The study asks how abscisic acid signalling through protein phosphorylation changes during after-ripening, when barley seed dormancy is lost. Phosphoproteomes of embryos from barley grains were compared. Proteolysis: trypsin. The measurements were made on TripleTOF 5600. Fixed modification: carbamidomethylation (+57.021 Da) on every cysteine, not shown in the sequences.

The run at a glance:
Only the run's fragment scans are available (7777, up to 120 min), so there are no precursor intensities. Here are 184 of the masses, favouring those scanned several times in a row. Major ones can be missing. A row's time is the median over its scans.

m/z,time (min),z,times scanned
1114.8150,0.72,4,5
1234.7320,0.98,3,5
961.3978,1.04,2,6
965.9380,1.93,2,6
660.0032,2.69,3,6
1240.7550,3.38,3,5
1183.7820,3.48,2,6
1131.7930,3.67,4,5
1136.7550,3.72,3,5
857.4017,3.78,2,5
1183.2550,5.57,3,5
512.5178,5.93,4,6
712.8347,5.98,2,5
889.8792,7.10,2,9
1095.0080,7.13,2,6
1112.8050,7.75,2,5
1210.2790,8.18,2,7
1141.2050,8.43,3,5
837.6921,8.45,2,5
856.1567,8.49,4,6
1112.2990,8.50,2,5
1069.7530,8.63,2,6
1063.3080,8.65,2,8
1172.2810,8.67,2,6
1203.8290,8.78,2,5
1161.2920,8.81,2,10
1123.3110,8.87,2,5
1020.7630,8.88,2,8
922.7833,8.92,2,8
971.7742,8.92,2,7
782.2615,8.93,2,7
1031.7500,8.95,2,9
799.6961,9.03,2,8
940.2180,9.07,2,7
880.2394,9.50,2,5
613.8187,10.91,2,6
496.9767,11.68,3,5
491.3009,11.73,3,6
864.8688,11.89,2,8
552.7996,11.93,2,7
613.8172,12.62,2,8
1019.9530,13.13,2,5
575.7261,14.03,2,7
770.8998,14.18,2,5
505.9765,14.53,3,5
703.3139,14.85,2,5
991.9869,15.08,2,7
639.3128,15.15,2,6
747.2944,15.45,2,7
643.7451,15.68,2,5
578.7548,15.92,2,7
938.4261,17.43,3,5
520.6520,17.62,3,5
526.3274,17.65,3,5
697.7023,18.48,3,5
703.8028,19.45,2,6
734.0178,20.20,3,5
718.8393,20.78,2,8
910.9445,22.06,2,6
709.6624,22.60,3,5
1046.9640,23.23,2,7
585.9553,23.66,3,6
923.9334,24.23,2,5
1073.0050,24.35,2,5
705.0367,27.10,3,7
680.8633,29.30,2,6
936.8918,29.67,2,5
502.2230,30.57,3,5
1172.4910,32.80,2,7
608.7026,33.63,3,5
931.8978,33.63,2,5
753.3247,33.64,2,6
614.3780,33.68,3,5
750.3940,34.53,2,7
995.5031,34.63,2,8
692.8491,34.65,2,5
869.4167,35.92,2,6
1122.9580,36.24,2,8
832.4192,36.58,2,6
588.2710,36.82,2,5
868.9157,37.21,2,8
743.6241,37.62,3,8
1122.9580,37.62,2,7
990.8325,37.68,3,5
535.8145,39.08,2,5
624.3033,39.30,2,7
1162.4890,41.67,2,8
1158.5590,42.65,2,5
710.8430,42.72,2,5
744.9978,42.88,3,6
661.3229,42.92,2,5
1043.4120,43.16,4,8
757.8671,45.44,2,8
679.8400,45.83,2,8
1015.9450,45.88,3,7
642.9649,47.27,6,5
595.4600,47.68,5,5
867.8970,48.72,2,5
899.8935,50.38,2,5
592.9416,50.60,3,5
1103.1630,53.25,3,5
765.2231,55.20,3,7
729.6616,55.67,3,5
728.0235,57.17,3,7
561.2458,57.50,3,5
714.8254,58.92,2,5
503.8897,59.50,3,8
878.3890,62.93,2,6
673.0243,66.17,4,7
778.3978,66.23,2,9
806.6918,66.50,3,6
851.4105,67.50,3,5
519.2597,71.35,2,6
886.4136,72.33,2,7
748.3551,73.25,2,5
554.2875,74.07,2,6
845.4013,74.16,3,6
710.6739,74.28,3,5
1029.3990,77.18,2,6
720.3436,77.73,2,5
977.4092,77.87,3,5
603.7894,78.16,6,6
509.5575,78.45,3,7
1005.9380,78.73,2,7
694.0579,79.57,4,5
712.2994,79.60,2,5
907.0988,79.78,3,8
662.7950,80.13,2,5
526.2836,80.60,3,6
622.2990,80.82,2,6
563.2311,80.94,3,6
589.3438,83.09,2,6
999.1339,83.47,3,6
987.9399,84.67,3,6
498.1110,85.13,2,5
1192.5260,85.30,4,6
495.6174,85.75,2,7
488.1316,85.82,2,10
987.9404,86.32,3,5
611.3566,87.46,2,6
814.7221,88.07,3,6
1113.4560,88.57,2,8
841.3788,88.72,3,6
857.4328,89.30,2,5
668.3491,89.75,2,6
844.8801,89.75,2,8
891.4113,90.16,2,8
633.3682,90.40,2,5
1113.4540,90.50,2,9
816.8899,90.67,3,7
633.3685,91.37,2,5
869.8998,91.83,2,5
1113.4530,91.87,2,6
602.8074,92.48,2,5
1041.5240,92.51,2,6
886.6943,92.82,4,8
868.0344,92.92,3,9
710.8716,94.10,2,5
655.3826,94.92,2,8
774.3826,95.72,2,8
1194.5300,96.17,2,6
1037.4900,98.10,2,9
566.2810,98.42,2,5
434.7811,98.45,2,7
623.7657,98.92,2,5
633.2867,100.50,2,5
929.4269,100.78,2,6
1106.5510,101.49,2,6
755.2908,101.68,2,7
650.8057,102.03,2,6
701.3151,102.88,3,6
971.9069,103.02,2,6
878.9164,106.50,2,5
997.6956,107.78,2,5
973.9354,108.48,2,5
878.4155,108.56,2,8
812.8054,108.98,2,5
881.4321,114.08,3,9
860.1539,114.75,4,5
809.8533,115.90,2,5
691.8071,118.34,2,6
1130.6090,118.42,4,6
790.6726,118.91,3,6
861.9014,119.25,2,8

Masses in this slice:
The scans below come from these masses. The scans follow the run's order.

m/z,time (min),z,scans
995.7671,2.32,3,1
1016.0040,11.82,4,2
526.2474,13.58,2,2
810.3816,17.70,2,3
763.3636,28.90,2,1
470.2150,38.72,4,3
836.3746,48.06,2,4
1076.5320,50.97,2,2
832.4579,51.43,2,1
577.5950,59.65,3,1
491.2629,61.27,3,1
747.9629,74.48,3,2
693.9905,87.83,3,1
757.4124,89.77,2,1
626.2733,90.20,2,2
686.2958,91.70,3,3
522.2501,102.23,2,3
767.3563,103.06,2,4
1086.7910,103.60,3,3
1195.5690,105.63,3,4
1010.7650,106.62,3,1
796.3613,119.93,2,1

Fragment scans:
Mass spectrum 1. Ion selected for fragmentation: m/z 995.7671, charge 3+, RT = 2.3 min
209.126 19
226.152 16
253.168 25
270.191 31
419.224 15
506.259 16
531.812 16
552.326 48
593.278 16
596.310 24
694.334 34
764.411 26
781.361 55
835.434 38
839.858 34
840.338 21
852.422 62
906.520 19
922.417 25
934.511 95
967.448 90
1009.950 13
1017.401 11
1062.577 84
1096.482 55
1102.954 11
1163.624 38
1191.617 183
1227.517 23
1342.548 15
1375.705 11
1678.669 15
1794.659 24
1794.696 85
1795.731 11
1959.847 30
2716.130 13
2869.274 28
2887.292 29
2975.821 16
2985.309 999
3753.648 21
Labelled peaks: 419.224 -> y4; 506.259 -> y5; 593.278 -> y6; 694.334 -> y7; 781.361 -> y8; 852.422 -> y9; 967.448 -> y10; 1096.482 -> y11; 1227.517 -> y12; 1342.548 -> y13; 1794.659 -> y17; 2716.130 -> y26; 270.191 -> b2; 552.326 -> b5; 764.411 -> b7; 835.434 -> b8; 934.511 -> b9; 1062.577 -> b10; 1191.617 -> b11; 596.310 -> b11^2; 1375.705 -> b13; 1009.950 -> b18^2; 1102.954 -> b20^2; 1017.401 -> y19-H2O^2; 253.168 -> b2-NH3; 906.520 -> a9; 1163.624 -> a11
Best match: LRPGQPDAVQEPSTS(ph)DMEDASTSSSGQK, probability 55%; or LRPGQPDAVQEPST(ph)SDMEDASTSSSGQK, probability 35%; or LRPGQPDAVQEPS(ph)TSDMEDASTSSSGQK, probability 10%
Positional isomers that this scan does not fully resolve.

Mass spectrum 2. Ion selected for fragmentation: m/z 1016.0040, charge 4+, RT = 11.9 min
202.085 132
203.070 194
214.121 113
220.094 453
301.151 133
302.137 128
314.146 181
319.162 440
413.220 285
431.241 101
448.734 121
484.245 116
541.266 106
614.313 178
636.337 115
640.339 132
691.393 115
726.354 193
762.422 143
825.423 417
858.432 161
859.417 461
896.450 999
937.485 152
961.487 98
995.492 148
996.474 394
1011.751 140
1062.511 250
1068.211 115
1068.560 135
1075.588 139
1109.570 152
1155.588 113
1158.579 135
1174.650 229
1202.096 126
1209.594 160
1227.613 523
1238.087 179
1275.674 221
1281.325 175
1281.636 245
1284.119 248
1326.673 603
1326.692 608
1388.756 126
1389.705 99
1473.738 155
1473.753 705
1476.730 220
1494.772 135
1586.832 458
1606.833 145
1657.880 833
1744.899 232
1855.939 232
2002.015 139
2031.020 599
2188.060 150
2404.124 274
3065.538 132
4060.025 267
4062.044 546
Labelled peaks: 220.094 -> y2; 319.162 -> y3; 859.417 -> y9; 996.474 -> y10; 1109.570 -> y11; 1494.772 -> y15; 2188.060 -> y21; 2404.124 -> y23; 1238.087 -> y24^2; 413.220 -> b4; 726.354 -> b7; 825.423 -> b8; 896.450 -> b9; 448.734 -> b9^2; 1227.613 -> b12; 614.313 -> b12^2; 1326.673 -> b13; 1473.753 -> b14; 1586.832 -> b15; 1657.880 -> b16; 1744.899 -> b17; 937.485 -> b18^2; 2002.015 -> b19; 1284.119 -> b24^2; 1476.730 -> b28^2; 3065.538 -> b29; 1068.211 -> b30^3; 1281.325 -> b37^3; 202.085 -> y2-H2O; 203.070 -> y2-NH3; 301.151 -> y3-H2O; 302.137 -> y3-NH3; 1389.705 -> y14-H2O; 1209.594 -> b12-H2O; 1855.939 -> b18-H2O; 1011.751 -> parent-NH3^4; 214.121 -> VN internal; 484.245 -> PSEVA internal; 541.266 -> PN(deam)GGTI internal
Best match: RAGQPSEVAPSFVFLASEQDSSYISGQILHPN(deam)GGTIVNS, probability 90%

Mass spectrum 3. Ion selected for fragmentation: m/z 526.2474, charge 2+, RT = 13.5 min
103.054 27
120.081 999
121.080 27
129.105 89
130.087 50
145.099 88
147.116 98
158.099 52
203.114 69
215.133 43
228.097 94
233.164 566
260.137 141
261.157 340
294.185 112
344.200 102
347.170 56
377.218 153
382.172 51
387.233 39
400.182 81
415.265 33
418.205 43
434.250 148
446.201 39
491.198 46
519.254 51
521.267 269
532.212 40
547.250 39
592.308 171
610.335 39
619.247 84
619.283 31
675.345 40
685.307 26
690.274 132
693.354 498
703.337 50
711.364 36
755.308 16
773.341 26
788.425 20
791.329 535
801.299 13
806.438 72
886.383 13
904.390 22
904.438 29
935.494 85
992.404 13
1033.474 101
Labelled peaks: 147.116 -> y1; 294.185 -> y2; 532.212 -> y4; 619.247 -> y5; 690.274 -> y6; 791.329 -> y7; 261.157 -> b2; 130.087 -> y1-NH3; 377.218 -> y3-H3PO4; 521.267 -> y5-H3PO4; 592.308 -> y6-H3PO4; 693.354 -> y7-H3PO4; 806.438 -> y8-H3PO4; 344.200 -> b3-H2O; 233.164 -> a2; 120.081 -> immonium F
Best match: FLTASGT(ph)FK, probability 90%; or FLTAS(ph)GTFK, probability 5%
Positional isomers that this scan does not fully resolve.

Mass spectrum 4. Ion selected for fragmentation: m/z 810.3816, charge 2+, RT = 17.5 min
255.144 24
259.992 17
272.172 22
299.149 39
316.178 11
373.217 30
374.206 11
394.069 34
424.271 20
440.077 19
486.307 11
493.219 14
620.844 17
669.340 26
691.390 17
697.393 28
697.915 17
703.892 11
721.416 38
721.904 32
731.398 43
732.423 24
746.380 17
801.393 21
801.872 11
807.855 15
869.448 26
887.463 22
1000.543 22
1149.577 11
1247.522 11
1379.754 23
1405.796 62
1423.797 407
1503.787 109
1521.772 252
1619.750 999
Labelled peaks: 272.172 -> y2; 373.217 -> y3; 486.307 -> y4; 731.398 -> y7; 493.219 -> y9^2; 1247.522 -> b11; 255.144 -> y2-NH3; 887.463 -> y9-H3PO4; 1000.543 -> y10-H3PO4; 669.340 -> y12-H3PO4^2; 424.271 -> b4-H3PO4; 1149.577 -> b11-H3PO4; 801.872 -> parent-NH3^2; 1619.750 -> parent
Best match: ALT(ph)RLSS(ph)SSALTPR, probability 45%; or ALT(ph)RLS(ph)SSSALTPR, probability 40%
Positional isomers that this scan does not fully resolve.

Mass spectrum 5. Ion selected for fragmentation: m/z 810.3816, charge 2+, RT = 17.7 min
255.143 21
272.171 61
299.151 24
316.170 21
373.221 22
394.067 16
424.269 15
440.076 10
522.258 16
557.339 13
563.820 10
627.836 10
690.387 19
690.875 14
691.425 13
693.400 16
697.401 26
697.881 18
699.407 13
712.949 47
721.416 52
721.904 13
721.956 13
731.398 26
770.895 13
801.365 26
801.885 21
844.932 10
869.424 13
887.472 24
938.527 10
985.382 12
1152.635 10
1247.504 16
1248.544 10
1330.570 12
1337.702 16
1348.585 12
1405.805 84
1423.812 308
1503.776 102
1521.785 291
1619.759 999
Labelled peaks: 272.171 -> y2; 373.221 -> y3; 557.339 -> y5; 731.398 -> y7; 1348.585 -> b12; 255.143 -> y2-NH3; 424.269 -> b4-H3PO4; 1330.570 -> b12-H2O; 1619.759 -> parent
Best match: ALT(ph)RLSS(ph)SSALTPR, probability 30%; or ALT(ph)RLS(ph)SSSALTPR, probability 25%; or ALTRLS(ph)S(ph)SSALTPR, probability 10%; or ALT(ph)RLSSSS(ph)ALTPR, probability 5%
Positional isomers that this scan does not fully resolve.

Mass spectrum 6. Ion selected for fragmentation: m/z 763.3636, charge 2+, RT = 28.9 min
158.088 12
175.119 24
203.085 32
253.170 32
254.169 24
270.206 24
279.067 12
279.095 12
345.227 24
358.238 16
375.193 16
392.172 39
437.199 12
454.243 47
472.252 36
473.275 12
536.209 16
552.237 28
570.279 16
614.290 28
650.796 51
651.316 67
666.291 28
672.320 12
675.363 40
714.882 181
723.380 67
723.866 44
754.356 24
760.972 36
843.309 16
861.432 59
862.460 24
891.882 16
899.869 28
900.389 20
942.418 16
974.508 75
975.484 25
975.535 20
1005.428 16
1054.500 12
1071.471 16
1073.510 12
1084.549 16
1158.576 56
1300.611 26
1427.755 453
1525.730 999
Labelled peaks: 175.119 -> y1; 345.227 -> y3; 473.275 -> y4; 675.363 -> y6; 861.432 -> y8; 974.508 -> y9; 437.199 -> b3; 1158.576 -> y11-H3PO4; 253.170 -> b2-NH3; 454.243 -> b4-H3PO4; 754.356 -> parent-H2O^2; 1525.730 -> parent
Best match: LRS(ph)DLGEAMQGIR, probability 90%

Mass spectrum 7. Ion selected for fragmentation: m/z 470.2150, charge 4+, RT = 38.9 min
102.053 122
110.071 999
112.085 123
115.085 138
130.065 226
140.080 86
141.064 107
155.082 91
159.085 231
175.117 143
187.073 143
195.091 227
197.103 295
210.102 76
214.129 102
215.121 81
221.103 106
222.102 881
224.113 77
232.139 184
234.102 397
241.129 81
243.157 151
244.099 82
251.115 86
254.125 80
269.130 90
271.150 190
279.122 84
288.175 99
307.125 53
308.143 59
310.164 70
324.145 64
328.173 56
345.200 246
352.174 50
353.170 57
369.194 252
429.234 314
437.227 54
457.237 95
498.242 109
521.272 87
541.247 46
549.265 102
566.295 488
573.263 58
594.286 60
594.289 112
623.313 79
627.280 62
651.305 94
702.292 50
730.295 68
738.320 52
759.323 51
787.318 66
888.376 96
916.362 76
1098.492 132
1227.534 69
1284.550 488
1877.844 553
Labelled peaks: 175.117 -> y1; 232.139 -> y2; 369.194 -> y3; 498.242 -> y4; 627.280 -> y5; 1098.492 -> y9; 1227.534 -> y10; 1284.550 -> y11; 214.129 -> b2; 271.150 -> b3; 457.237 -> b4; 594.289 -> b5; 651.305 -> b6; 352.174 -> y3-NH3; 738.320 -> y6-H2O; 197.103 -> b2-NH3; 254.125 -> b3-NH3; 243.157 -> a3; 429.234 -> a4; 566.295 -> a5; 623.313 -> a6; 110.071 -> immonium H; 112.085 -> immonium R-NH3
Best match: GRGWHGEGEREEEHGR, probability 99%

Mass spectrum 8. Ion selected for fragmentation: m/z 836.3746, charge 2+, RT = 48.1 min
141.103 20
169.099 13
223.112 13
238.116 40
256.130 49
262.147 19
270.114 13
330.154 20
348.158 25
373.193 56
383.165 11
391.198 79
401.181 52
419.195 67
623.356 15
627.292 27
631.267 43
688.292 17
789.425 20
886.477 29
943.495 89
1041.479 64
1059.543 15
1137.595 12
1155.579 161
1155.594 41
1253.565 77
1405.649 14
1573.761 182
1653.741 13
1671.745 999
Labelled peaks: 262.147 -> y2; 623.356 -> y5; 1041.479 -> y9; 1253.565 -> y11; 627.292 -> y11^2; 169.099 -> b2; 256.130 -> b3; 419.195 -> b4; 631.267 -> b6; 688.292 -> b7; 789.425 -> y7-H3PO4; 886.477 -> y8-H3PO4; 943.495 -> y9-H3PO4; 1155.579 -> y11-H3PO4; 1405.649 -> y13-H3PO4; 238.116 -> b3-H2O; 401.181 -> b4-H2O; 141.103 -> a2; 391.198 -> a4; 1671.745 -> parent; 348.158 -> PSY internal
Best match: APSYPDGPPS(ph)LTFSR, probability 95%

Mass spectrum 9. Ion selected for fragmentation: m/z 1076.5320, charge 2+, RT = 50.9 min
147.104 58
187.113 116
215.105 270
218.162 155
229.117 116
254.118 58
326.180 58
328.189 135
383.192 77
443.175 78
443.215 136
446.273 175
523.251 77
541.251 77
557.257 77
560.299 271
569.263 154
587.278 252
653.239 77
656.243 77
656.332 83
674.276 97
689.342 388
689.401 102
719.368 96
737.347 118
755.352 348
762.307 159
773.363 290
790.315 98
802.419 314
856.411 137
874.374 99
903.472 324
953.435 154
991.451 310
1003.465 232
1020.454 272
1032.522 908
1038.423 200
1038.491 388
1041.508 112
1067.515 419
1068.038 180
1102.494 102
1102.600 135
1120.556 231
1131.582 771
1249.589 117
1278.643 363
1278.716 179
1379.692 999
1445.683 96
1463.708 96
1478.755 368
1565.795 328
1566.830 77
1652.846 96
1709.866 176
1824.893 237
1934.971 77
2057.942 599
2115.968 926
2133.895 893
Labelled peaks: 560.299 -> y5; 689.342 -> y6; 802.419 -> y7; 903.472 -> y8; 1032.522 -> y9; 1131.582 -> y10; 1278.643 -> y11; 1379.692 -> y12; 1478.755 -> y13; 1565.795 -> y14; 1652.846 -> y15; 1709.866 -> y16; 1824.893 -> y17; 215.105 -> b2; 328.189 -> b3; 443.215 -> b4; 587.278 -> b6; 773.363 -> b8; 1120.556 -> b11; 1249.589 -> b12; 1463.708 -> b14; 569.263 -> b6-H2O; 755.352 -> b8-H2O; 856.411 -> b9-H2O; 1003.465 -> b10-H2O; 1445.683 -> b14-H2O; 1067.515 -> parent-H2O^2; 1068.038 -> parent-NH3^2; 229.117 -> LD internal
Best match: DVLDGSSVTFVETLENDLAK, probability 99%

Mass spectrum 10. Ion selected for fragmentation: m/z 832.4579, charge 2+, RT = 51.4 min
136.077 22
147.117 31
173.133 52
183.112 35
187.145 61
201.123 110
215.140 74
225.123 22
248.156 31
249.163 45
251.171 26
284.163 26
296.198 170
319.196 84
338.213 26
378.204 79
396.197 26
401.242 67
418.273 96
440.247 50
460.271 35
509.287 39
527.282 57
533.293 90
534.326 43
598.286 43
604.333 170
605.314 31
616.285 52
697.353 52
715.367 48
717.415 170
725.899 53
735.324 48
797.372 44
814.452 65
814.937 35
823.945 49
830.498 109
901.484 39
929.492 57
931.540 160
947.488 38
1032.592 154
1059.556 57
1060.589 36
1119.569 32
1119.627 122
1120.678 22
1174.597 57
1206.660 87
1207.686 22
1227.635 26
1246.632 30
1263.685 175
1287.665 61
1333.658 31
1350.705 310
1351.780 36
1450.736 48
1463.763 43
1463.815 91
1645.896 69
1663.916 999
Labelled peaks: 248.156 -> y2; 319.196 -> y3; 418.273 -> y4; 533.293 -> y5; 604.333 -> y6; 717.415 -> y7; 830.498 -> y8; 931.540 -> y9; 1032.592 -> y10; 1119.627 -> y11; 1206.660 -> y12; 1263.685 -> y13; 1350.705 -> y14; 1463.815 -> y15; 201.123 -> b2; 401.242 -> b4; 947.488 -> b10; 1060.589 -> b11; 1246.632 -> b13; 183.112 -> b2-H2O; 296.198 -> b3-H2O; 440.247 -> b5-H2O; 527.282 -> b6-H2O; 715.367 -> b8-H2O; 929.492 -> b10-H2O; 823.945 -> parent-NH3^2; 1663.916 -> parent; 187.145 -> TI-CO internal; 215.140 -> TI internal
Best match: VTISGSSTTIIADVATK, probability 99%

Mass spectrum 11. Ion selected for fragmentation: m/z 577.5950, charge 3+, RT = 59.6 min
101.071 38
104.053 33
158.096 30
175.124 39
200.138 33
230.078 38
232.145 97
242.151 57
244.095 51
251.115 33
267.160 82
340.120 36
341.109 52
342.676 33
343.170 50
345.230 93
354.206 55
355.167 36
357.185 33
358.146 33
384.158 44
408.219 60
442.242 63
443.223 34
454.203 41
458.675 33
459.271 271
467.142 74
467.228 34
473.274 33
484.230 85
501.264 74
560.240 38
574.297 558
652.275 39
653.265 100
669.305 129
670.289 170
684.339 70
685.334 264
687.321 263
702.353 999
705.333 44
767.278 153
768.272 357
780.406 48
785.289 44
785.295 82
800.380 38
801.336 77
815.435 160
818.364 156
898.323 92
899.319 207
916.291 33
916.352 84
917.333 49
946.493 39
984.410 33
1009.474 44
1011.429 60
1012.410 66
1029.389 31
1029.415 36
Labelled peaks: 232.145 -> y2; 345.230 -> y3; 459.271 -> y4; 574.297 -> y5; 702.353 -> y6; 815.435 -> y7; 408.219 -> y7^2; 946.493 -> y8; 785.295 -> b6; 916.352 -> b7; 458.675 -> b7^2; 1029.415 -> b8; 442.242 -> y4-NH3; 684.339 -> y6-H2O; 685.334 -> y6-NH3; 342.676 -> y6-H2O^2; 343.170 -> y6-NH3^2; 267.160 -> b2-H2O; 501.264 -> b4-H3PO4; 687.321 -> b6-H3PO4; 767.278 -> b6-H2O; 768.272 -> b6-NH3; 818.364 -> b7-H3PO4; 898.323 -> b7-H2O; 899.319 -> b7-NH3; 1011.429 -> b8-H2O; 1012.410 -> b8-NH3; 101.071 -> a1; 230.078 -> DN internal; 242.151 -> LQ internal; 244.095 -> QD internal; 104.053 -> immonium M
Best match: QRS(ph)FADMLQDNLGR, probability 99%

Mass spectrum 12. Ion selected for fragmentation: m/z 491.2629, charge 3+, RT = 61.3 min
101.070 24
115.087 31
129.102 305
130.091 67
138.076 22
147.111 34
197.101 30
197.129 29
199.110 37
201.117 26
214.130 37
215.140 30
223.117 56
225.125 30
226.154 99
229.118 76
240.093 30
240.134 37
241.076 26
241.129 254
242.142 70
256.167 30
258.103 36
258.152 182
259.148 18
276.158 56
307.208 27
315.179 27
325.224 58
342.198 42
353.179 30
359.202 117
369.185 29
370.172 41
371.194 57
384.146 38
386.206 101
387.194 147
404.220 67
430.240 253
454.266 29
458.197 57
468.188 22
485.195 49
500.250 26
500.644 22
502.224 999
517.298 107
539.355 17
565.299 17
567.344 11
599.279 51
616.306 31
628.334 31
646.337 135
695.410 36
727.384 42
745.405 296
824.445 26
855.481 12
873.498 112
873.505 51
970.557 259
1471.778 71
Labelled peaks: 147.111 -> y1; 276.158 -> y2; 404.220 -> y3; 517.298 -> y4; 259.148 -> y4^2; 646.337 -> y5; 745.405 -> y6; 873.505 -> y7; 970.557 -> y8; 258.152 -> b2; 387.194 -> b3; 502.224 -> b4; 599.279 -> b5; 727.384 -> b6; 129.102 -> y1-H2O; 386.206 -> y3-H2O; 628.334 -> y5-H2O; 855.481 -> y7-H2O; 241.129 -> b2-NH3; 369.185 -> b3-H2O; 370.172 -> b3-NH3; 485.195 -> b4-NH3; 359.202 -> a3; 1471.778 -> parent; 226.154 -> PK internal; 229.118 -> VE internal; 325.224 -> PKV internal; 353.179 -> EIQ-H2O internal; 371.194 -> EIQ internal; 454.266 -> PKVE internal; 695.410 -> PKVEIQ internal; 101.070 -> immonium Q
Best match: TREDPKVEIQEK, probability 99%

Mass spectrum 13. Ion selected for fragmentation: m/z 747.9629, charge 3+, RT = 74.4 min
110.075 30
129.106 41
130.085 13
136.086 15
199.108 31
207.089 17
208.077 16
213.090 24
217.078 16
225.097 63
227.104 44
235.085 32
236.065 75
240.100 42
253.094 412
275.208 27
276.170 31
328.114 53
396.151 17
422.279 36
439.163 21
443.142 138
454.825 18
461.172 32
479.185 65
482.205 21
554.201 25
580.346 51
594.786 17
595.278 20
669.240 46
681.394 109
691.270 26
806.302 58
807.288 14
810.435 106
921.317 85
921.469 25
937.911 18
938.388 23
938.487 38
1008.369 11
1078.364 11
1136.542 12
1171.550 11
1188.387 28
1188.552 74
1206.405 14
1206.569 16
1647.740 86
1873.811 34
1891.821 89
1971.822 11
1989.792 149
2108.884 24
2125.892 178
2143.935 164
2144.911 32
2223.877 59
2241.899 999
Labelled peaks: 275.208 -> y2; 422.279 -> y3; 580.346 -> y5; 681.394 -> y6; 810.435 -> y7; 938.487 -> y8; 1989.792 -> y17; 253.094 -> b2; 479.185 -> b4; 240.100 -> b4^2; 691.270 -> b6; 806.302 -> b7; 921.317 -> b8; 461.172 -> b8^2; 1008.369 -> b9; 130.085 -> y1-NH3; 921.469 -> y8-NH3; 1136.542 -> y10-H3PO4; 1891.821 -> y17-H3PO4; 1971.822 -> y17-H2O; 2108.884 -> y18-H2O; 235.085 -> b2-H2O; 1206.405 -> b11-H3PO4; 225.097 -> a2; 2241.899 -> parent; 328.114 -> PDD internal; 443.142 -> PDDD internal; 669.240 -> PEPDDD internal
Best match: DHPEPDDDSS(ph)EQETGTFKK, probability 75%; or DHPEPDDDS(ph)SEQETGTFKK, probability 20%
Positional isomers that this scan does not fully resolve.

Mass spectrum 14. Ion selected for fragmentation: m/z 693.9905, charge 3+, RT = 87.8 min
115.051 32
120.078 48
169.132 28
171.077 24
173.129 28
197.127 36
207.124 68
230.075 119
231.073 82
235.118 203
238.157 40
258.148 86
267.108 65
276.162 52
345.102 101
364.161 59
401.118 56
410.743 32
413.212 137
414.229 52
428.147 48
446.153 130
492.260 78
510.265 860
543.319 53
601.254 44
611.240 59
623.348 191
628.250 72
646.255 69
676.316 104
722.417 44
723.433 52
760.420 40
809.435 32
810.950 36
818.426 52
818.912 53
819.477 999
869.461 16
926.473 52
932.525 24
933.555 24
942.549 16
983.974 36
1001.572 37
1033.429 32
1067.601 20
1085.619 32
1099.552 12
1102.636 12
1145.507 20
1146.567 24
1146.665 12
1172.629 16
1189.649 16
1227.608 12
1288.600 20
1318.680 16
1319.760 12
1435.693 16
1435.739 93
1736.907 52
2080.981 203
Labelled peaks: 413.212 -> y3; 510.265 -> y4; 623.348 -> y5; 722.417 -> y6; 819.477 -> y7; 1099.552 -> y9; 115.051 -> b2; 230.075 -> b3; 345.102 -> b4; 446.153 -> b5; 646.255 -> b7; 258.148 -> y2-H2O; 492.260 -> y4-H2O; 1001.572 -> y9-H3PO4; 1102.636 -> y10-H3PO4; 1189.649 -> y11-H3PO4; 428.147 -> b5-H2O; 628.250 -> b7-H2O; 169.132 -> PV-CO internal; 197.127 -> PV internal; 207.124 -> PH-CO internal; 235.118 -> PH internal; 267.108 -> HE internal; 364.161 -> PHE internal; 120.078 -> immonium F
Best match: GGDDTSIFSTS(ph)LPVLPHEK, probability 90%

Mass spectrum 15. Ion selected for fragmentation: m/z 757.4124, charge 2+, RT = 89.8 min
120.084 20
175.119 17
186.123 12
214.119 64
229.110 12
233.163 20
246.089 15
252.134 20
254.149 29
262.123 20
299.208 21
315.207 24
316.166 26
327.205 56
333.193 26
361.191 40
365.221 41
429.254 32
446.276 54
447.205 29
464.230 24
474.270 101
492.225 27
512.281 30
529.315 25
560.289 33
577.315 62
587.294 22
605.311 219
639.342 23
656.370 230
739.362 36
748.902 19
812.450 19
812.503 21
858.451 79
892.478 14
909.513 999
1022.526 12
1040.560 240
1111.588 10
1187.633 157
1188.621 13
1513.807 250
Labelled peaks: 175.119 -> y1; 656.370 -> y6; 812.450 -> y8; 909.513 -> y9; 1040.560 -> y10; 1187.633 -> y11; 214.119 -> b3; 327.205 -> b4; 474.270 -> b5; 605.311 -> b6; 858.451 -> b9; 1111.588 -> b12; 639.342 -> y6-NH3; 892.478 -> y9-NH3; 587.294 -> b6-H2O; 186.123 -> a3; 299.208 -> a4; 446.276 -> a5; 577.315 -> a6; 748.902 -> parent-NH3^2; 1513.807 -> parent; 254.149 -> PGV internal
Best match: GGVLFMPGVPGVVER, probability 99%

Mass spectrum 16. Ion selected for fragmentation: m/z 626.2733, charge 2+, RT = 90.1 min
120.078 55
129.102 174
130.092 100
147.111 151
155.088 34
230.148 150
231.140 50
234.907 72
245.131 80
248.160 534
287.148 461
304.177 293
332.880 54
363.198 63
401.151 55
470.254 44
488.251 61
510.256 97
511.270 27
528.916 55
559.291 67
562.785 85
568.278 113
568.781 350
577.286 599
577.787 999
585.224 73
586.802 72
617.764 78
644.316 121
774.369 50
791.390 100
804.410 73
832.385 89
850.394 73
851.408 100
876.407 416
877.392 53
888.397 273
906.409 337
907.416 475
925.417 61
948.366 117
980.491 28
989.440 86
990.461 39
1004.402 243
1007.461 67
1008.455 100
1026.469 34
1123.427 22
Labelled peaks: 147.111 -> y1; 248.160 -> y2; 510.256 -> y4; 948.366 -> y8; 304.177 -> b2; 1004.402 -> b8; 129.102 -> y1-H2O; 230.148 -> y2-H2O; 850.394 -> y8-H3PO4; 287.148 -> b2-NH3; 470.254 -> b4-H2O; 644.316 -> b6-H3PO4; 791.390 -> b7-H3PO4; 906.409 -> b8-H3PO4; 1007.461 -> b9-H3PO4; 577.286 -> parent-H3PO4^2; 617.764 -> parent-NH3^2
Best match: FRPSSS(ph)FDTK, probability 40%; or FRPS(ph)SSFDTK, probability 35%; or FRPSS(ph)SFDTK, probability 25%
Positional isomers that this scan does not fully resolve.

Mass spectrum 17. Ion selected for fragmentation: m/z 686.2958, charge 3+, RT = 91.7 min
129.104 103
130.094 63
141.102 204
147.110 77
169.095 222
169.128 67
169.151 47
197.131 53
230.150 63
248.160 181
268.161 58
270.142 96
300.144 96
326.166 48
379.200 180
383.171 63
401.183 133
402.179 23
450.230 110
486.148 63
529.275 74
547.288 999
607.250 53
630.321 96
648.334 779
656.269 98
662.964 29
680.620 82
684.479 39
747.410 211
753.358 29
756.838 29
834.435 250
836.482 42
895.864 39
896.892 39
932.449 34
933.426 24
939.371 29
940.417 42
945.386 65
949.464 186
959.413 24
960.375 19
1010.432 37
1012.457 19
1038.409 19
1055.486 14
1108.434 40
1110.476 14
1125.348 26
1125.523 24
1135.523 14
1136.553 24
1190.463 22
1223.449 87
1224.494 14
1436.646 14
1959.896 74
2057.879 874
Labelled peaks: 147.110 -> y1; 248.160 -> y2; 379.200 -> y3; 450.230 -> y4; 547.288 -> y5; 648.334 -> y6; 747.410 -> y7; 834.435 -> y8; 949.464 -> y9; 1135.523 -> y11; 169.095 -> b2; 268.161 -> b3; 1108.434 -> b10; 1223.449 -> b11; 230.150 -> y2-H2O; 529.275 -> y5-H2O; 630.321 -> y6-H2O; 932.449 -> y9-NH3; 1010.432 -> b10-H3PO4; 141.102 -> a2; 680.620 -> parent-NH3^3; 270.142 -> TPA internal; 401.183 -> TPAM internal
Best match: APVEKDS(ph)DGEDSVTPAMTK, probability 99%

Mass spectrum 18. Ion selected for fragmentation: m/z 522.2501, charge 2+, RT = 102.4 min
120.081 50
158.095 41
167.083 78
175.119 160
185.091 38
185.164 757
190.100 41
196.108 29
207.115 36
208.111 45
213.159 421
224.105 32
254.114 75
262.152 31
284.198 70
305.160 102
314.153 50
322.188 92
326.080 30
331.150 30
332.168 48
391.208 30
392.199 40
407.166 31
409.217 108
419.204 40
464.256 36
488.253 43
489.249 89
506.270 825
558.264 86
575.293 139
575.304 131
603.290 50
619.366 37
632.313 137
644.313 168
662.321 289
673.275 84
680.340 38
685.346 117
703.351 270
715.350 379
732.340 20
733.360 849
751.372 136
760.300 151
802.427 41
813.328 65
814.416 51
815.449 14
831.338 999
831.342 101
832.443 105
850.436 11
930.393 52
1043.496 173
Labelled peaks: 175.119 -> y1; 322.188 -> y2; 409.217 -> y3; 506.270 -> y4; 673.275 -> y5; 760.300 -> y6; 831.338 -> y7; 930.393 -> y8; 213.159 -> b2; 284.198 -> b3; 158.095 -> y1-NH3; 305.160 -> y2-NH3; 391.208 -> y3-H2O; 392.199 -> y3-NH3; 488.253 -> y4-H2O; 489.249 -> y4-NH3; 575.293 -> y5-H3PO4; 662.321 -> y6-H3PO4; 733.360 -> y7-H3PO4; 813.328 -> y7-H2O; 407.166 -> y7-H2O^2; 832.443 -> y8-H3PO4; 185.164 -> a2; 1043.496 -> parent; 185.091 -> PS internal; 120.081 -> immonium F
Best match: LVASS(ph)PSFR, probability 99%

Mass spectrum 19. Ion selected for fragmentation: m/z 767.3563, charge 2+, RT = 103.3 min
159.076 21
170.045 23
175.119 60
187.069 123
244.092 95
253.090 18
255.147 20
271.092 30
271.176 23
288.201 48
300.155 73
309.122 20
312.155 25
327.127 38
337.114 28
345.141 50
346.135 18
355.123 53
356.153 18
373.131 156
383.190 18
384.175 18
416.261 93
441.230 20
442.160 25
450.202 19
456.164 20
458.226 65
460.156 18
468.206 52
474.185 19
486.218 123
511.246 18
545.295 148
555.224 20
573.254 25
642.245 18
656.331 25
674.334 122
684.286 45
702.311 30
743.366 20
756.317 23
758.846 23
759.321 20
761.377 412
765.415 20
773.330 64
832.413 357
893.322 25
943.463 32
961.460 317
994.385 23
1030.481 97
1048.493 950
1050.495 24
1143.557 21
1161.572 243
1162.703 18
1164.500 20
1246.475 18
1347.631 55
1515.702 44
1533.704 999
Labelled peaks: 175.119 -> y1; 288.201 -> y2; 416.261 -> y3; 545.295 -> y4; 674.334 -> y5; 761.377 -> y6; 832.413 -> y7; 961.460 -> y8; 1048.493 -> y9; 1161.572 -> y10; 1347.631 -> y12; 187.069 -> b2; 244.092 -> b3; 373.131 -> b4; 486.218 -> b5; 573.254 -> b6; 773.330 -> b8; 271.176 -> y2-NH3; 656.331 -> y5-H2O; 743.366 -> y6-H2O; 943.463 -> y8-H2O; 1030.481 -> y9-H2O; 1143.557 -> y10-H2O; 355.123 -> b4-H2O; 468.206 -> b5-H2O; 684.286 -> b7-H2O; 159.076 -> a2; 345.141 -> a4; 458.226 -> a5; 758.846 -> parent-NH3^2; 1533.704 -> parent; 300.155 -> GEI internal; 474.185 -> SEEQ internal
Best match: GEGEISEASEEQIR, probability 99%

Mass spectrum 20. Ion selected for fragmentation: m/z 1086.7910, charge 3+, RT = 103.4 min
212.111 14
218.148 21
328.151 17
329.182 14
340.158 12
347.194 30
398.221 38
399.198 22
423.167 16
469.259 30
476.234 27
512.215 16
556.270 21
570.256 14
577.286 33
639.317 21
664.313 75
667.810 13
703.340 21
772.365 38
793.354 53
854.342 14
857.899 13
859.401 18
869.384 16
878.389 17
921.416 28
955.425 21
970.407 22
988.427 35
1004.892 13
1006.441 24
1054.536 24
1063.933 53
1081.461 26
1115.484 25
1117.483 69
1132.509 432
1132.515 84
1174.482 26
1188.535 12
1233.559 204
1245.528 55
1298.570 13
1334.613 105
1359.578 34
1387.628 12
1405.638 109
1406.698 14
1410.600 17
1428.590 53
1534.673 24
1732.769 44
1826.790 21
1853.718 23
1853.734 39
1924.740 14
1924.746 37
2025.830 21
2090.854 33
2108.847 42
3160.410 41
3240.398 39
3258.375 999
Labelled peaks: 218.148 -> y2; 347.194 -> y3; 476.234 -> y4; 577.286 -> y5; 664.313 -> y6; 793.354 -> y7; 921.416 -> y8; 1132.509 -> y10; 1233.559 -> y11; 1334.613 -> y12; 667.810 -> y12^2; 1405.638 -> y13; 703.340 -> y13^2; 1534.673 -> y14; 1732.769 -> y16; 398.221 -> b3; 469.259 -> b4; 772.365 -> b7; 859.401 -> b8; 988.427 -> b9; 1117.483 -> b10; 1174.482 -> b11; 1245.528 -> b12; 1359.578 -> b13; 1853.718 -> b17; 1924.746 -> b18; 2025.830 -> b19; 1063.933 -> b20^2; 329.182 -> y3-H2O; 1115.484 -> y10-NH3; 1387.628 -> y13-H2O; 857.899 -> y16-H2O^2; 639.317 -> b6-H2O; 970.407 -> b9-H2O; 1428.590 -> b14-H3PO4; 854.342 -> b16-NH3^2; 878.389 -> b17-H3PO4^2; 1826.790 -> b18-H3PO4; 1004.892 -> b19-NH3^2; 2108.847 -> b20-H2O; 3258.375 -> parent; 328.151 -> PTE internal
Best match: FLHASTDSEEGANS(ph)PTEATTPNQESTEEAK, probability 98%

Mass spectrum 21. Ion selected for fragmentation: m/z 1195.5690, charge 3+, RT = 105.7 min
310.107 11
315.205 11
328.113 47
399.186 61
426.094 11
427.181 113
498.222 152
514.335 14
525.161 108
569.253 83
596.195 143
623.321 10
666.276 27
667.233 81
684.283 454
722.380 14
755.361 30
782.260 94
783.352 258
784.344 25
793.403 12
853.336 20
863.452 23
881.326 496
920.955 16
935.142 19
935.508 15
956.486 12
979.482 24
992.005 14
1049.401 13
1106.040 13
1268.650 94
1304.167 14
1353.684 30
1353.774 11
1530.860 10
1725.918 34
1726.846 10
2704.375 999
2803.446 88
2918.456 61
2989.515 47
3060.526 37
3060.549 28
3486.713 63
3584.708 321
Labelled peaks: 315.205 -> y3; 514.335 -> y5; 1725.918 -> y18; 863.452 -> y18^2; 920.955 -> y19^2; 956.486 -> y20^2; 992.005 -> y21^2; 1106.040 -> y23^2; 1268.650 -> y26^2; 1304.167 -> y27^2; 2704.375 -> y28; 2803.446 -> y29; 2918.456 -> y30; 2989.515 -> y31; 3060.526 -> y32; 426.094 -> b3; 525.161 -> b4; 596.195 -> b5; 667.233 -> b6; 782.260 -> b7; 881.326 -> b8; 1049.401 -> b10; 328.113 -> b3-H3PO4; 427.181 -> b4-H3PO4; 498.222 -> b5-H3PO4; 569.253 -> b6-H3PO4; 684.283 -> b7-H3PO4; 783.352 -> b8-H3PO4; 853.336 -> a8; 3584.708 -> parent
Best match: (ac)-S(ph)TDVAADVPAPEVEVAADPVVETTAEAAAGDAKPAK, probability 60%; or (ac)-ST(ph)DVAADVPAPEVEVAADPVVETTAEAAAGDAKPAK, probability 30%
Positional isomers that this scan does not fully resolve.

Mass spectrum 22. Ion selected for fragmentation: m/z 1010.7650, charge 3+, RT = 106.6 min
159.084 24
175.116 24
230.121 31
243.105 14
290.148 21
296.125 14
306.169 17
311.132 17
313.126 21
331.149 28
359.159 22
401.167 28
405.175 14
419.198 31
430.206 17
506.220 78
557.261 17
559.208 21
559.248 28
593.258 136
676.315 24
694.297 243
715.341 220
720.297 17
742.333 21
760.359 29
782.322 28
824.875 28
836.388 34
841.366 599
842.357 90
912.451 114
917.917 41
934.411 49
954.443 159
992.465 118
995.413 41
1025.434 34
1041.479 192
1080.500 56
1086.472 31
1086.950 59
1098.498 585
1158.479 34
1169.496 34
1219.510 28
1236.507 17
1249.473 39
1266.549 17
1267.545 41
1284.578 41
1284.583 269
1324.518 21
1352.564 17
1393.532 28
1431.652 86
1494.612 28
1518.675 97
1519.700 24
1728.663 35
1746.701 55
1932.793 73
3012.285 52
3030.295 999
Labelled peaks: 175.116 -> y1; 290.148 -> y2; 506.220 -> y4; 593.258 -> y5; 694.297 -> y6; 841.366 -> y7; 954.443 -> y8; 1041.479 -> y9; 1098.498 -> y10; 1284.583 -> y11; 1431.652 -> y12; 1518.675 -> y13; 1158.479 -> y22^2; 1236.507 -> y23^2; 359.159 -> b4; 715.341 -> b7; 1324.518 -> b14; 1746.701 -> b18; 1932.793 -> b19; 995.413 -> b20^2; 1219.510 -> b24^2; 1080.500 -> y10-H2O; 1267.545 -> y11-NH3; 1169.496 -> b13-H3PO4; 1249.473 -> b13-H2O; 1393.532 -> b15-H2O; 1494.612 -> b16-H2O; 1728.663 -> b18-H2O; 824.875 -> b18-H3PO4^2; 917.917 -> b19-H3PO4^2; 1086.472 -> b22-H2O^2; 1086.950 -> b22-NH3^2; 401.167 -> AEAE internal
Best match: SAAEAERPGS(ph)SGSGSTSFWGSIFTSSEDR, probability 45%; or SAAEAERPGSS(ph)GSGSTSFWGSIFTSSEDR, probability 35%; or SAAEAERPGSSGS(ph)GSTSFWGSIFTSSEDR, probability 15%
Positional isomers that this scan does not fully resolve.

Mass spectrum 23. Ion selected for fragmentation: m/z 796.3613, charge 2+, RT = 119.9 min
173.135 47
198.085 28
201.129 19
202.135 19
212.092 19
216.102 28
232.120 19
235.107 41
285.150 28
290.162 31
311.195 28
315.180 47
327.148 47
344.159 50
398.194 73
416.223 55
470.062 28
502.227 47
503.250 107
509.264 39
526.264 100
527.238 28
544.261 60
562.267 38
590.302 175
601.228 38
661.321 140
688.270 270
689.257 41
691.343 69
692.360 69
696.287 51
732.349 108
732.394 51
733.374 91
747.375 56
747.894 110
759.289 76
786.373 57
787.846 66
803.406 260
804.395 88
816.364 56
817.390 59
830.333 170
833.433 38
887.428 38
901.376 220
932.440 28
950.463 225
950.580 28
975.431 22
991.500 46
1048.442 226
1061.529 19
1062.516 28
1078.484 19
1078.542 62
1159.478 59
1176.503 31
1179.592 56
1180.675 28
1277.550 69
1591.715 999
Labelled peaks: 601.228 -> y5; 688.270 -> y6; 759.289 -> y7; 830.333 -> y8; 901.376 -> y9; 1048.442 -> y10; 1176.503 -> y11; 1277.550 -> y12; 691.343 -> b6; 991.500 -> b10; 315.180 -> y3-H3PO4; 416.223 -> y4-H3PO4; 503.250 -> y5-H3PO4; 661.321 -> y7-H3PO4; 803.406 -> y9-H3PO4; 950.463 -> y10-H3PO4; 1078.542 -> y11-H3PO4; 1159.478 -> y11-NH3; 1179.592 -> y12-H3PO4; 590.302 -> y12-H3PO4^2; 526.264 -> b5-H2O; 527.238 -> b5-NH3; 887.428 -> b9-NH3; 747.375 -> parent-H3PO4^2; 787.846 -> parent-NH3^2; 1591.715 -> parent
Best match: SLNTQFAAASSTAS(ph)R, probability 90%; or SLNTQFAAASST(ph)ASR, probability 10%
Positional isomers that this scan does not fully resolve.

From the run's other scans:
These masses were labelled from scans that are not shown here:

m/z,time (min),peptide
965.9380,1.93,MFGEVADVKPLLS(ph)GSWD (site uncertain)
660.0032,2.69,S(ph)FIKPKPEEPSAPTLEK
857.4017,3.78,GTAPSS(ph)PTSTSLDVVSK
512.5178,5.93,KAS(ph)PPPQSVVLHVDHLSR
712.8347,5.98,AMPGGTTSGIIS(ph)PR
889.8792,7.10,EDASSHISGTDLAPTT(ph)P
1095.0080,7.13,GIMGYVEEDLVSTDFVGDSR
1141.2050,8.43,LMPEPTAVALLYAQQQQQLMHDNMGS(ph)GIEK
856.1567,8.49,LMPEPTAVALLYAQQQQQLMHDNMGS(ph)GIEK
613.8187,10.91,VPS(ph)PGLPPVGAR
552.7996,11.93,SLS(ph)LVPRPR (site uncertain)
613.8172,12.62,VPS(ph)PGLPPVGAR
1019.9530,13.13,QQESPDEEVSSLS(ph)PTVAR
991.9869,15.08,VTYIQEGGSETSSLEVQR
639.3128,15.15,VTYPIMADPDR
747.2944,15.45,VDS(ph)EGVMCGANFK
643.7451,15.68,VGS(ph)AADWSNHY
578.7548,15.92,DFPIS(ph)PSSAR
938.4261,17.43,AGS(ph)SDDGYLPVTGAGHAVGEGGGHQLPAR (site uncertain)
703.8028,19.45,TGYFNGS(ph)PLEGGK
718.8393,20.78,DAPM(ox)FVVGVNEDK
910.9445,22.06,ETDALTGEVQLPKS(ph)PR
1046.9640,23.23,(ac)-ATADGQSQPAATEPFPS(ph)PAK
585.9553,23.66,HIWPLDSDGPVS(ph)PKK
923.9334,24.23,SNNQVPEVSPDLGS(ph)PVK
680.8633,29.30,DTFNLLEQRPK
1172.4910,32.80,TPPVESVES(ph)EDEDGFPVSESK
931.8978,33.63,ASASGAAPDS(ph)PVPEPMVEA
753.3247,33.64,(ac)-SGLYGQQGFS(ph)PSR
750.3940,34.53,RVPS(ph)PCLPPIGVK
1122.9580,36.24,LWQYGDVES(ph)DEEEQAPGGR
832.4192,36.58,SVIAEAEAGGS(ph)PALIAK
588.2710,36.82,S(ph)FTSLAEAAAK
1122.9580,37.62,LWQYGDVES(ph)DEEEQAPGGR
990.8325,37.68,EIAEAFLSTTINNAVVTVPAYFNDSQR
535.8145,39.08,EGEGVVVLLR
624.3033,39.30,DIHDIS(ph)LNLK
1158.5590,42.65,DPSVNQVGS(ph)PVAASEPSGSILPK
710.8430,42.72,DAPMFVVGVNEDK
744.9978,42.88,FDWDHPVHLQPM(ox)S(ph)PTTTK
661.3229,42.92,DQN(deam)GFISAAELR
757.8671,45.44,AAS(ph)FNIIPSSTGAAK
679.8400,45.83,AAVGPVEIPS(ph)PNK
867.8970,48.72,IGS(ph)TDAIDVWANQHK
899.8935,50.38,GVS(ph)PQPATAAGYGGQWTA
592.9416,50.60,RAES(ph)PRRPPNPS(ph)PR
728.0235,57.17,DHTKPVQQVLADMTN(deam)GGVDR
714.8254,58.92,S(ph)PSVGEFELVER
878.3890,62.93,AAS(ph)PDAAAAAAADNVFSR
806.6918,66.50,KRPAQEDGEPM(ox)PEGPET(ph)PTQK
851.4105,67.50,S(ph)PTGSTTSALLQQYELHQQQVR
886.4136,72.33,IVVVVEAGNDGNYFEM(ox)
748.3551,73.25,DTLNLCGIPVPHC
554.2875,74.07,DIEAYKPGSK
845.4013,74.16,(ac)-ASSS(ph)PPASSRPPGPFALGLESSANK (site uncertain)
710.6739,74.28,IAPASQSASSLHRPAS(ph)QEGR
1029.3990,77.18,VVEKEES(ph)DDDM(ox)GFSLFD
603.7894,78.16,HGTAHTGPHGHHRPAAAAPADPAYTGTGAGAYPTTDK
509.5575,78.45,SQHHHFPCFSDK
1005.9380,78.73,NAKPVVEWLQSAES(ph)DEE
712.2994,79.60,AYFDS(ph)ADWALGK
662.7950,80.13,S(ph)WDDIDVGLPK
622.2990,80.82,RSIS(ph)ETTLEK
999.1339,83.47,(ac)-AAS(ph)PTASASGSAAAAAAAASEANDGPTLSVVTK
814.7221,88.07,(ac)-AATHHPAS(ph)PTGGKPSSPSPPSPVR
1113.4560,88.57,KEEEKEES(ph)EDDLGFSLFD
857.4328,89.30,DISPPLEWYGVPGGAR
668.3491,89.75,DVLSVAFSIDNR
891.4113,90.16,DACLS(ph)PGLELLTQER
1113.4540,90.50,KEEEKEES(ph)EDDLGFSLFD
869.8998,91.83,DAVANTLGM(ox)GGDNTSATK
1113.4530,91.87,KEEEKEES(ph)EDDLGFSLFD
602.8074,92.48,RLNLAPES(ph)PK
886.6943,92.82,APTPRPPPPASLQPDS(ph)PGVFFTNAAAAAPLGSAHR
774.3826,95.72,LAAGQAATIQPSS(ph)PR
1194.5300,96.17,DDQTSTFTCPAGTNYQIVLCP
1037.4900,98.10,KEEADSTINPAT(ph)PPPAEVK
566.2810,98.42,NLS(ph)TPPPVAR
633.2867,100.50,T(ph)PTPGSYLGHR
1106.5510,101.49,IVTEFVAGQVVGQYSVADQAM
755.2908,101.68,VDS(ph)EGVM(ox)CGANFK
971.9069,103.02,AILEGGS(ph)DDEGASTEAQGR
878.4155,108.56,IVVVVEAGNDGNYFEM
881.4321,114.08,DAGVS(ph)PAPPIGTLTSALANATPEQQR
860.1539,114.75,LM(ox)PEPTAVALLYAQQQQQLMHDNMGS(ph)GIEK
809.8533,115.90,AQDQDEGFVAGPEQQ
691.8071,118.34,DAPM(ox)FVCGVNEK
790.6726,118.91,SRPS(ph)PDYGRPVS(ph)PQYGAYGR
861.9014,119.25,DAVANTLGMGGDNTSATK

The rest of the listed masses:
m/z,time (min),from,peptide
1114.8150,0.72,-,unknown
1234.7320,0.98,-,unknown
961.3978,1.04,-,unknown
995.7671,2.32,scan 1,LRPGQPDAVQEPSTS(ph)DMEDASTSSSGQK (site uncertain)
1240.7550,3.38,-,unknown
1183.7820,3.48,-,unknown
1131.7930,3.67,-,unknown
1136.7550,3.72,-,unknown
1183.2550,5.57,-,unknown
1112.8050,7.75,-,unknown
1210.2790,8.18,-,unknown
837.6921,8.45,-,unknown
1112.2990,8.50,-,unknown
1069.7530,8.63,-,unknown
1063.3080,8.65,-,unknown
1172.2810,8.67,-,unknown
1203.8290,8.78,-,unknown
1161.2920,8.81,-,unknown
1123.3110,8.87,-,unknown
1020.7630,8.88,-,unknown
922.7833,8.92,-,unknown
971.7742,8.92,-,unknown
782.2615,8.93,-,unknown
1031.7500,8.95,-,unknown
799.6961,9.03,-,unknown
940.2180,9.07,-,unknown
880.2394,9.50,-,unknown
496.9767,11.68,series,"probably a PEG-type polymer or detergent, in a series 44.026 Da apart in neutral mass"
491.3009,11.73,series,"probably a PEG-type polymer or detergent, in a series 44.026 Da apart in neutral mass"
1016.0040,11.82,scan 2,RAGQPSEVAPSFVFLASEQDSSYISGQILHPN(deam)GGTIVNS
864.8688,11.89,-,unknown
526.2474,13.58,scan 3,FLTASGT(ph)FK (site uncertain)
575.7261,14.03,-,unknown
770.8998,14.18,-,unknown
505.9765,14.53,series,"probably a PEG-type polymer or detergent, in a series 44.026 Da apart in neutral mass"
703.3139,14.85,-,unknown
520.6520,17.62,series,"probably a PEG-type polymer or detergent, in a series 44.026 Da apart in neutral mass"
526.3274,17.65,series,"probably a PEG-type polymer or detergent, in a series 44.026 Da apart in neutral mass"
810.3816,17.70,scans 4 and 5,ALT(ph)RLSS(ph)SSALTPR (site uncertain)
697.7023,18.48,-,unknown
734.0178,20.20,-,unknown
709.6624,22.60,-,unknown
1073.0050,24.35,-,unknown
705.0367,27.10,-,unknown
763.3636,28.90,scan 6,LRS(ph)DLGEAMQGIR
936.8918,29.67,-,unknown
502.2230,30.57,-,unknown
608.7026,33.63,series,"probably a PEG-type polymer or detergent, in a series 44.026 Da apart in neutral mass"
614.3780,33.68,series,"probably a PEG-type polymer or detergent, in a series 44.026 Da apart in neutral mass"
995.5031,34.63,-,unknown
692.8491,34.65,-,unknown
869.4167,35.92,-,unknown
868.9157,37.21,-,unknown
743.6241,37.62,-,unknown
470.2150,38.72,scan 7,GRGWHGEGEREEEHGR
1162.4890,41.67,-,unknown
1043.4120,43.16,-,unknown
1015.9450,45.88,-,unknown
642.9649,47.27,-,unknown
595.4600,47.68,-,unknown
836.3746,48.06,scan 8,APSYPDGPPS(ph)LTFSR
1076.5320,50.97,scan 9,DVLDGSSVTFVETLENDLAK
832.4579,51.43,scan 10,VTISGSSTTIIADVATK
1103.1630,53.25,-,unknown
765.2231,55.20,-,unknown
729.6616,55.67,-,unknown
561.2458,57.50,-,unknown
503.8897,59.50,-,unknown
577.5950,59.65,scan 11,QRS(ph)FADMLQDNLGR
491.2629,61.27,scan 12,TREDPKVEIQEK
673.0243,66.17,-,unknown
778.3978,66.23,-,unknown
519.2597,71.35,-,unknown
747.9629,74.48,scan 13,DHPEPDDDSS(ph)EQETGTFKK (site uncertain)
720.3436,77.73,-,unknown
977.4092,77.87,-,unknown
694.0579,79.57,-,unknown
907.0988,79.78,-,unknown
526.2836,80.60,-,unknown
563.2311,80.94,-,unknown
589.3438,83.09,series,"probably a PEG-type polymer or detergent, in a series 44.026 Da apart in neutral mass"
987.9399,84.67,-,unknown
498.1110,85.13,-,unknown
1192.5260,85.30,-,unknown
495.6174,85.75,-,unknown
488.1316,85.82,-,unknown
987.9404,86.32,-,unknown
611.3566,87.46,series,"probably a PEG-type polymer or detergent, in a series 44.026 Da apart in neutral mass"
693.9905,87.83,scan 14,GGDDTSIFSTS(ph)LPVLPHEK
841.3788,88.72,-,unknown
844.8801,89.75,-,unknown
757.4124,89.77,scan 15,GGVLFMPGVPGVVER
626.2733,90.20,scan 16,FRPSSS(ph)FDTK (site uncertain)
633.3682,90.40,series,"probably a PEG-type polymer or detergent, in a series 44.026 Da apart in neutral mass"
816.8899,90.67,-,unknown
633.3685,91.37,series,"probably a PEG-type polymer or detergent, in a series 44.026 Da apart in neutral mass"
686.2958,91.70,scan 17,APVEKDS(ph)DGEDSVTPAMTK
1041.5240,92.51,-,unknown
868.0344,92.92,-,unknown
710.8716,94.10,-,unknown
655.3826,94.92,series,"probably a PEG-type polymer or detergent, in a series 44.026 Da apart in neutral mass"
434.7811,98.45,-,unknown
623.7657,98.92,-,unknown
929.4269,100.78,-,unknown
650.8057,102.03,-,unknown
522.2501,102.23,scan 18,LVASS(ph)PSFR
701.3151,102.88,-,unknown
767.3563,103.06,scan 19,GEGEISEASEEQIR
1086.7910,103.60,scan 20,FLHASTDSEEGANS(ph)PTEATTPNQESTEEAK
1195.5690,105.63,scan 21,(ac)-S(ph)TDVAADVPAPEVEVAADPVVETTAEAAAGDAKPAK (site uncertain)
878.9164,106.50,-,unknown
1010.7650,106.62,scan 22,SAAEAERPGS(ph)SGSGSTSFWGSIFTSSEDR (site uncertain)
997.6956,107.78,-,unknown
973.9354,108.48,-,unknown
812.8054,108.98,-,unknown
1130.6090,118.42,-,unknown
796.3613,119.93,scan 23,SLNTQFAAASSTAS(ph)R (site uncertain)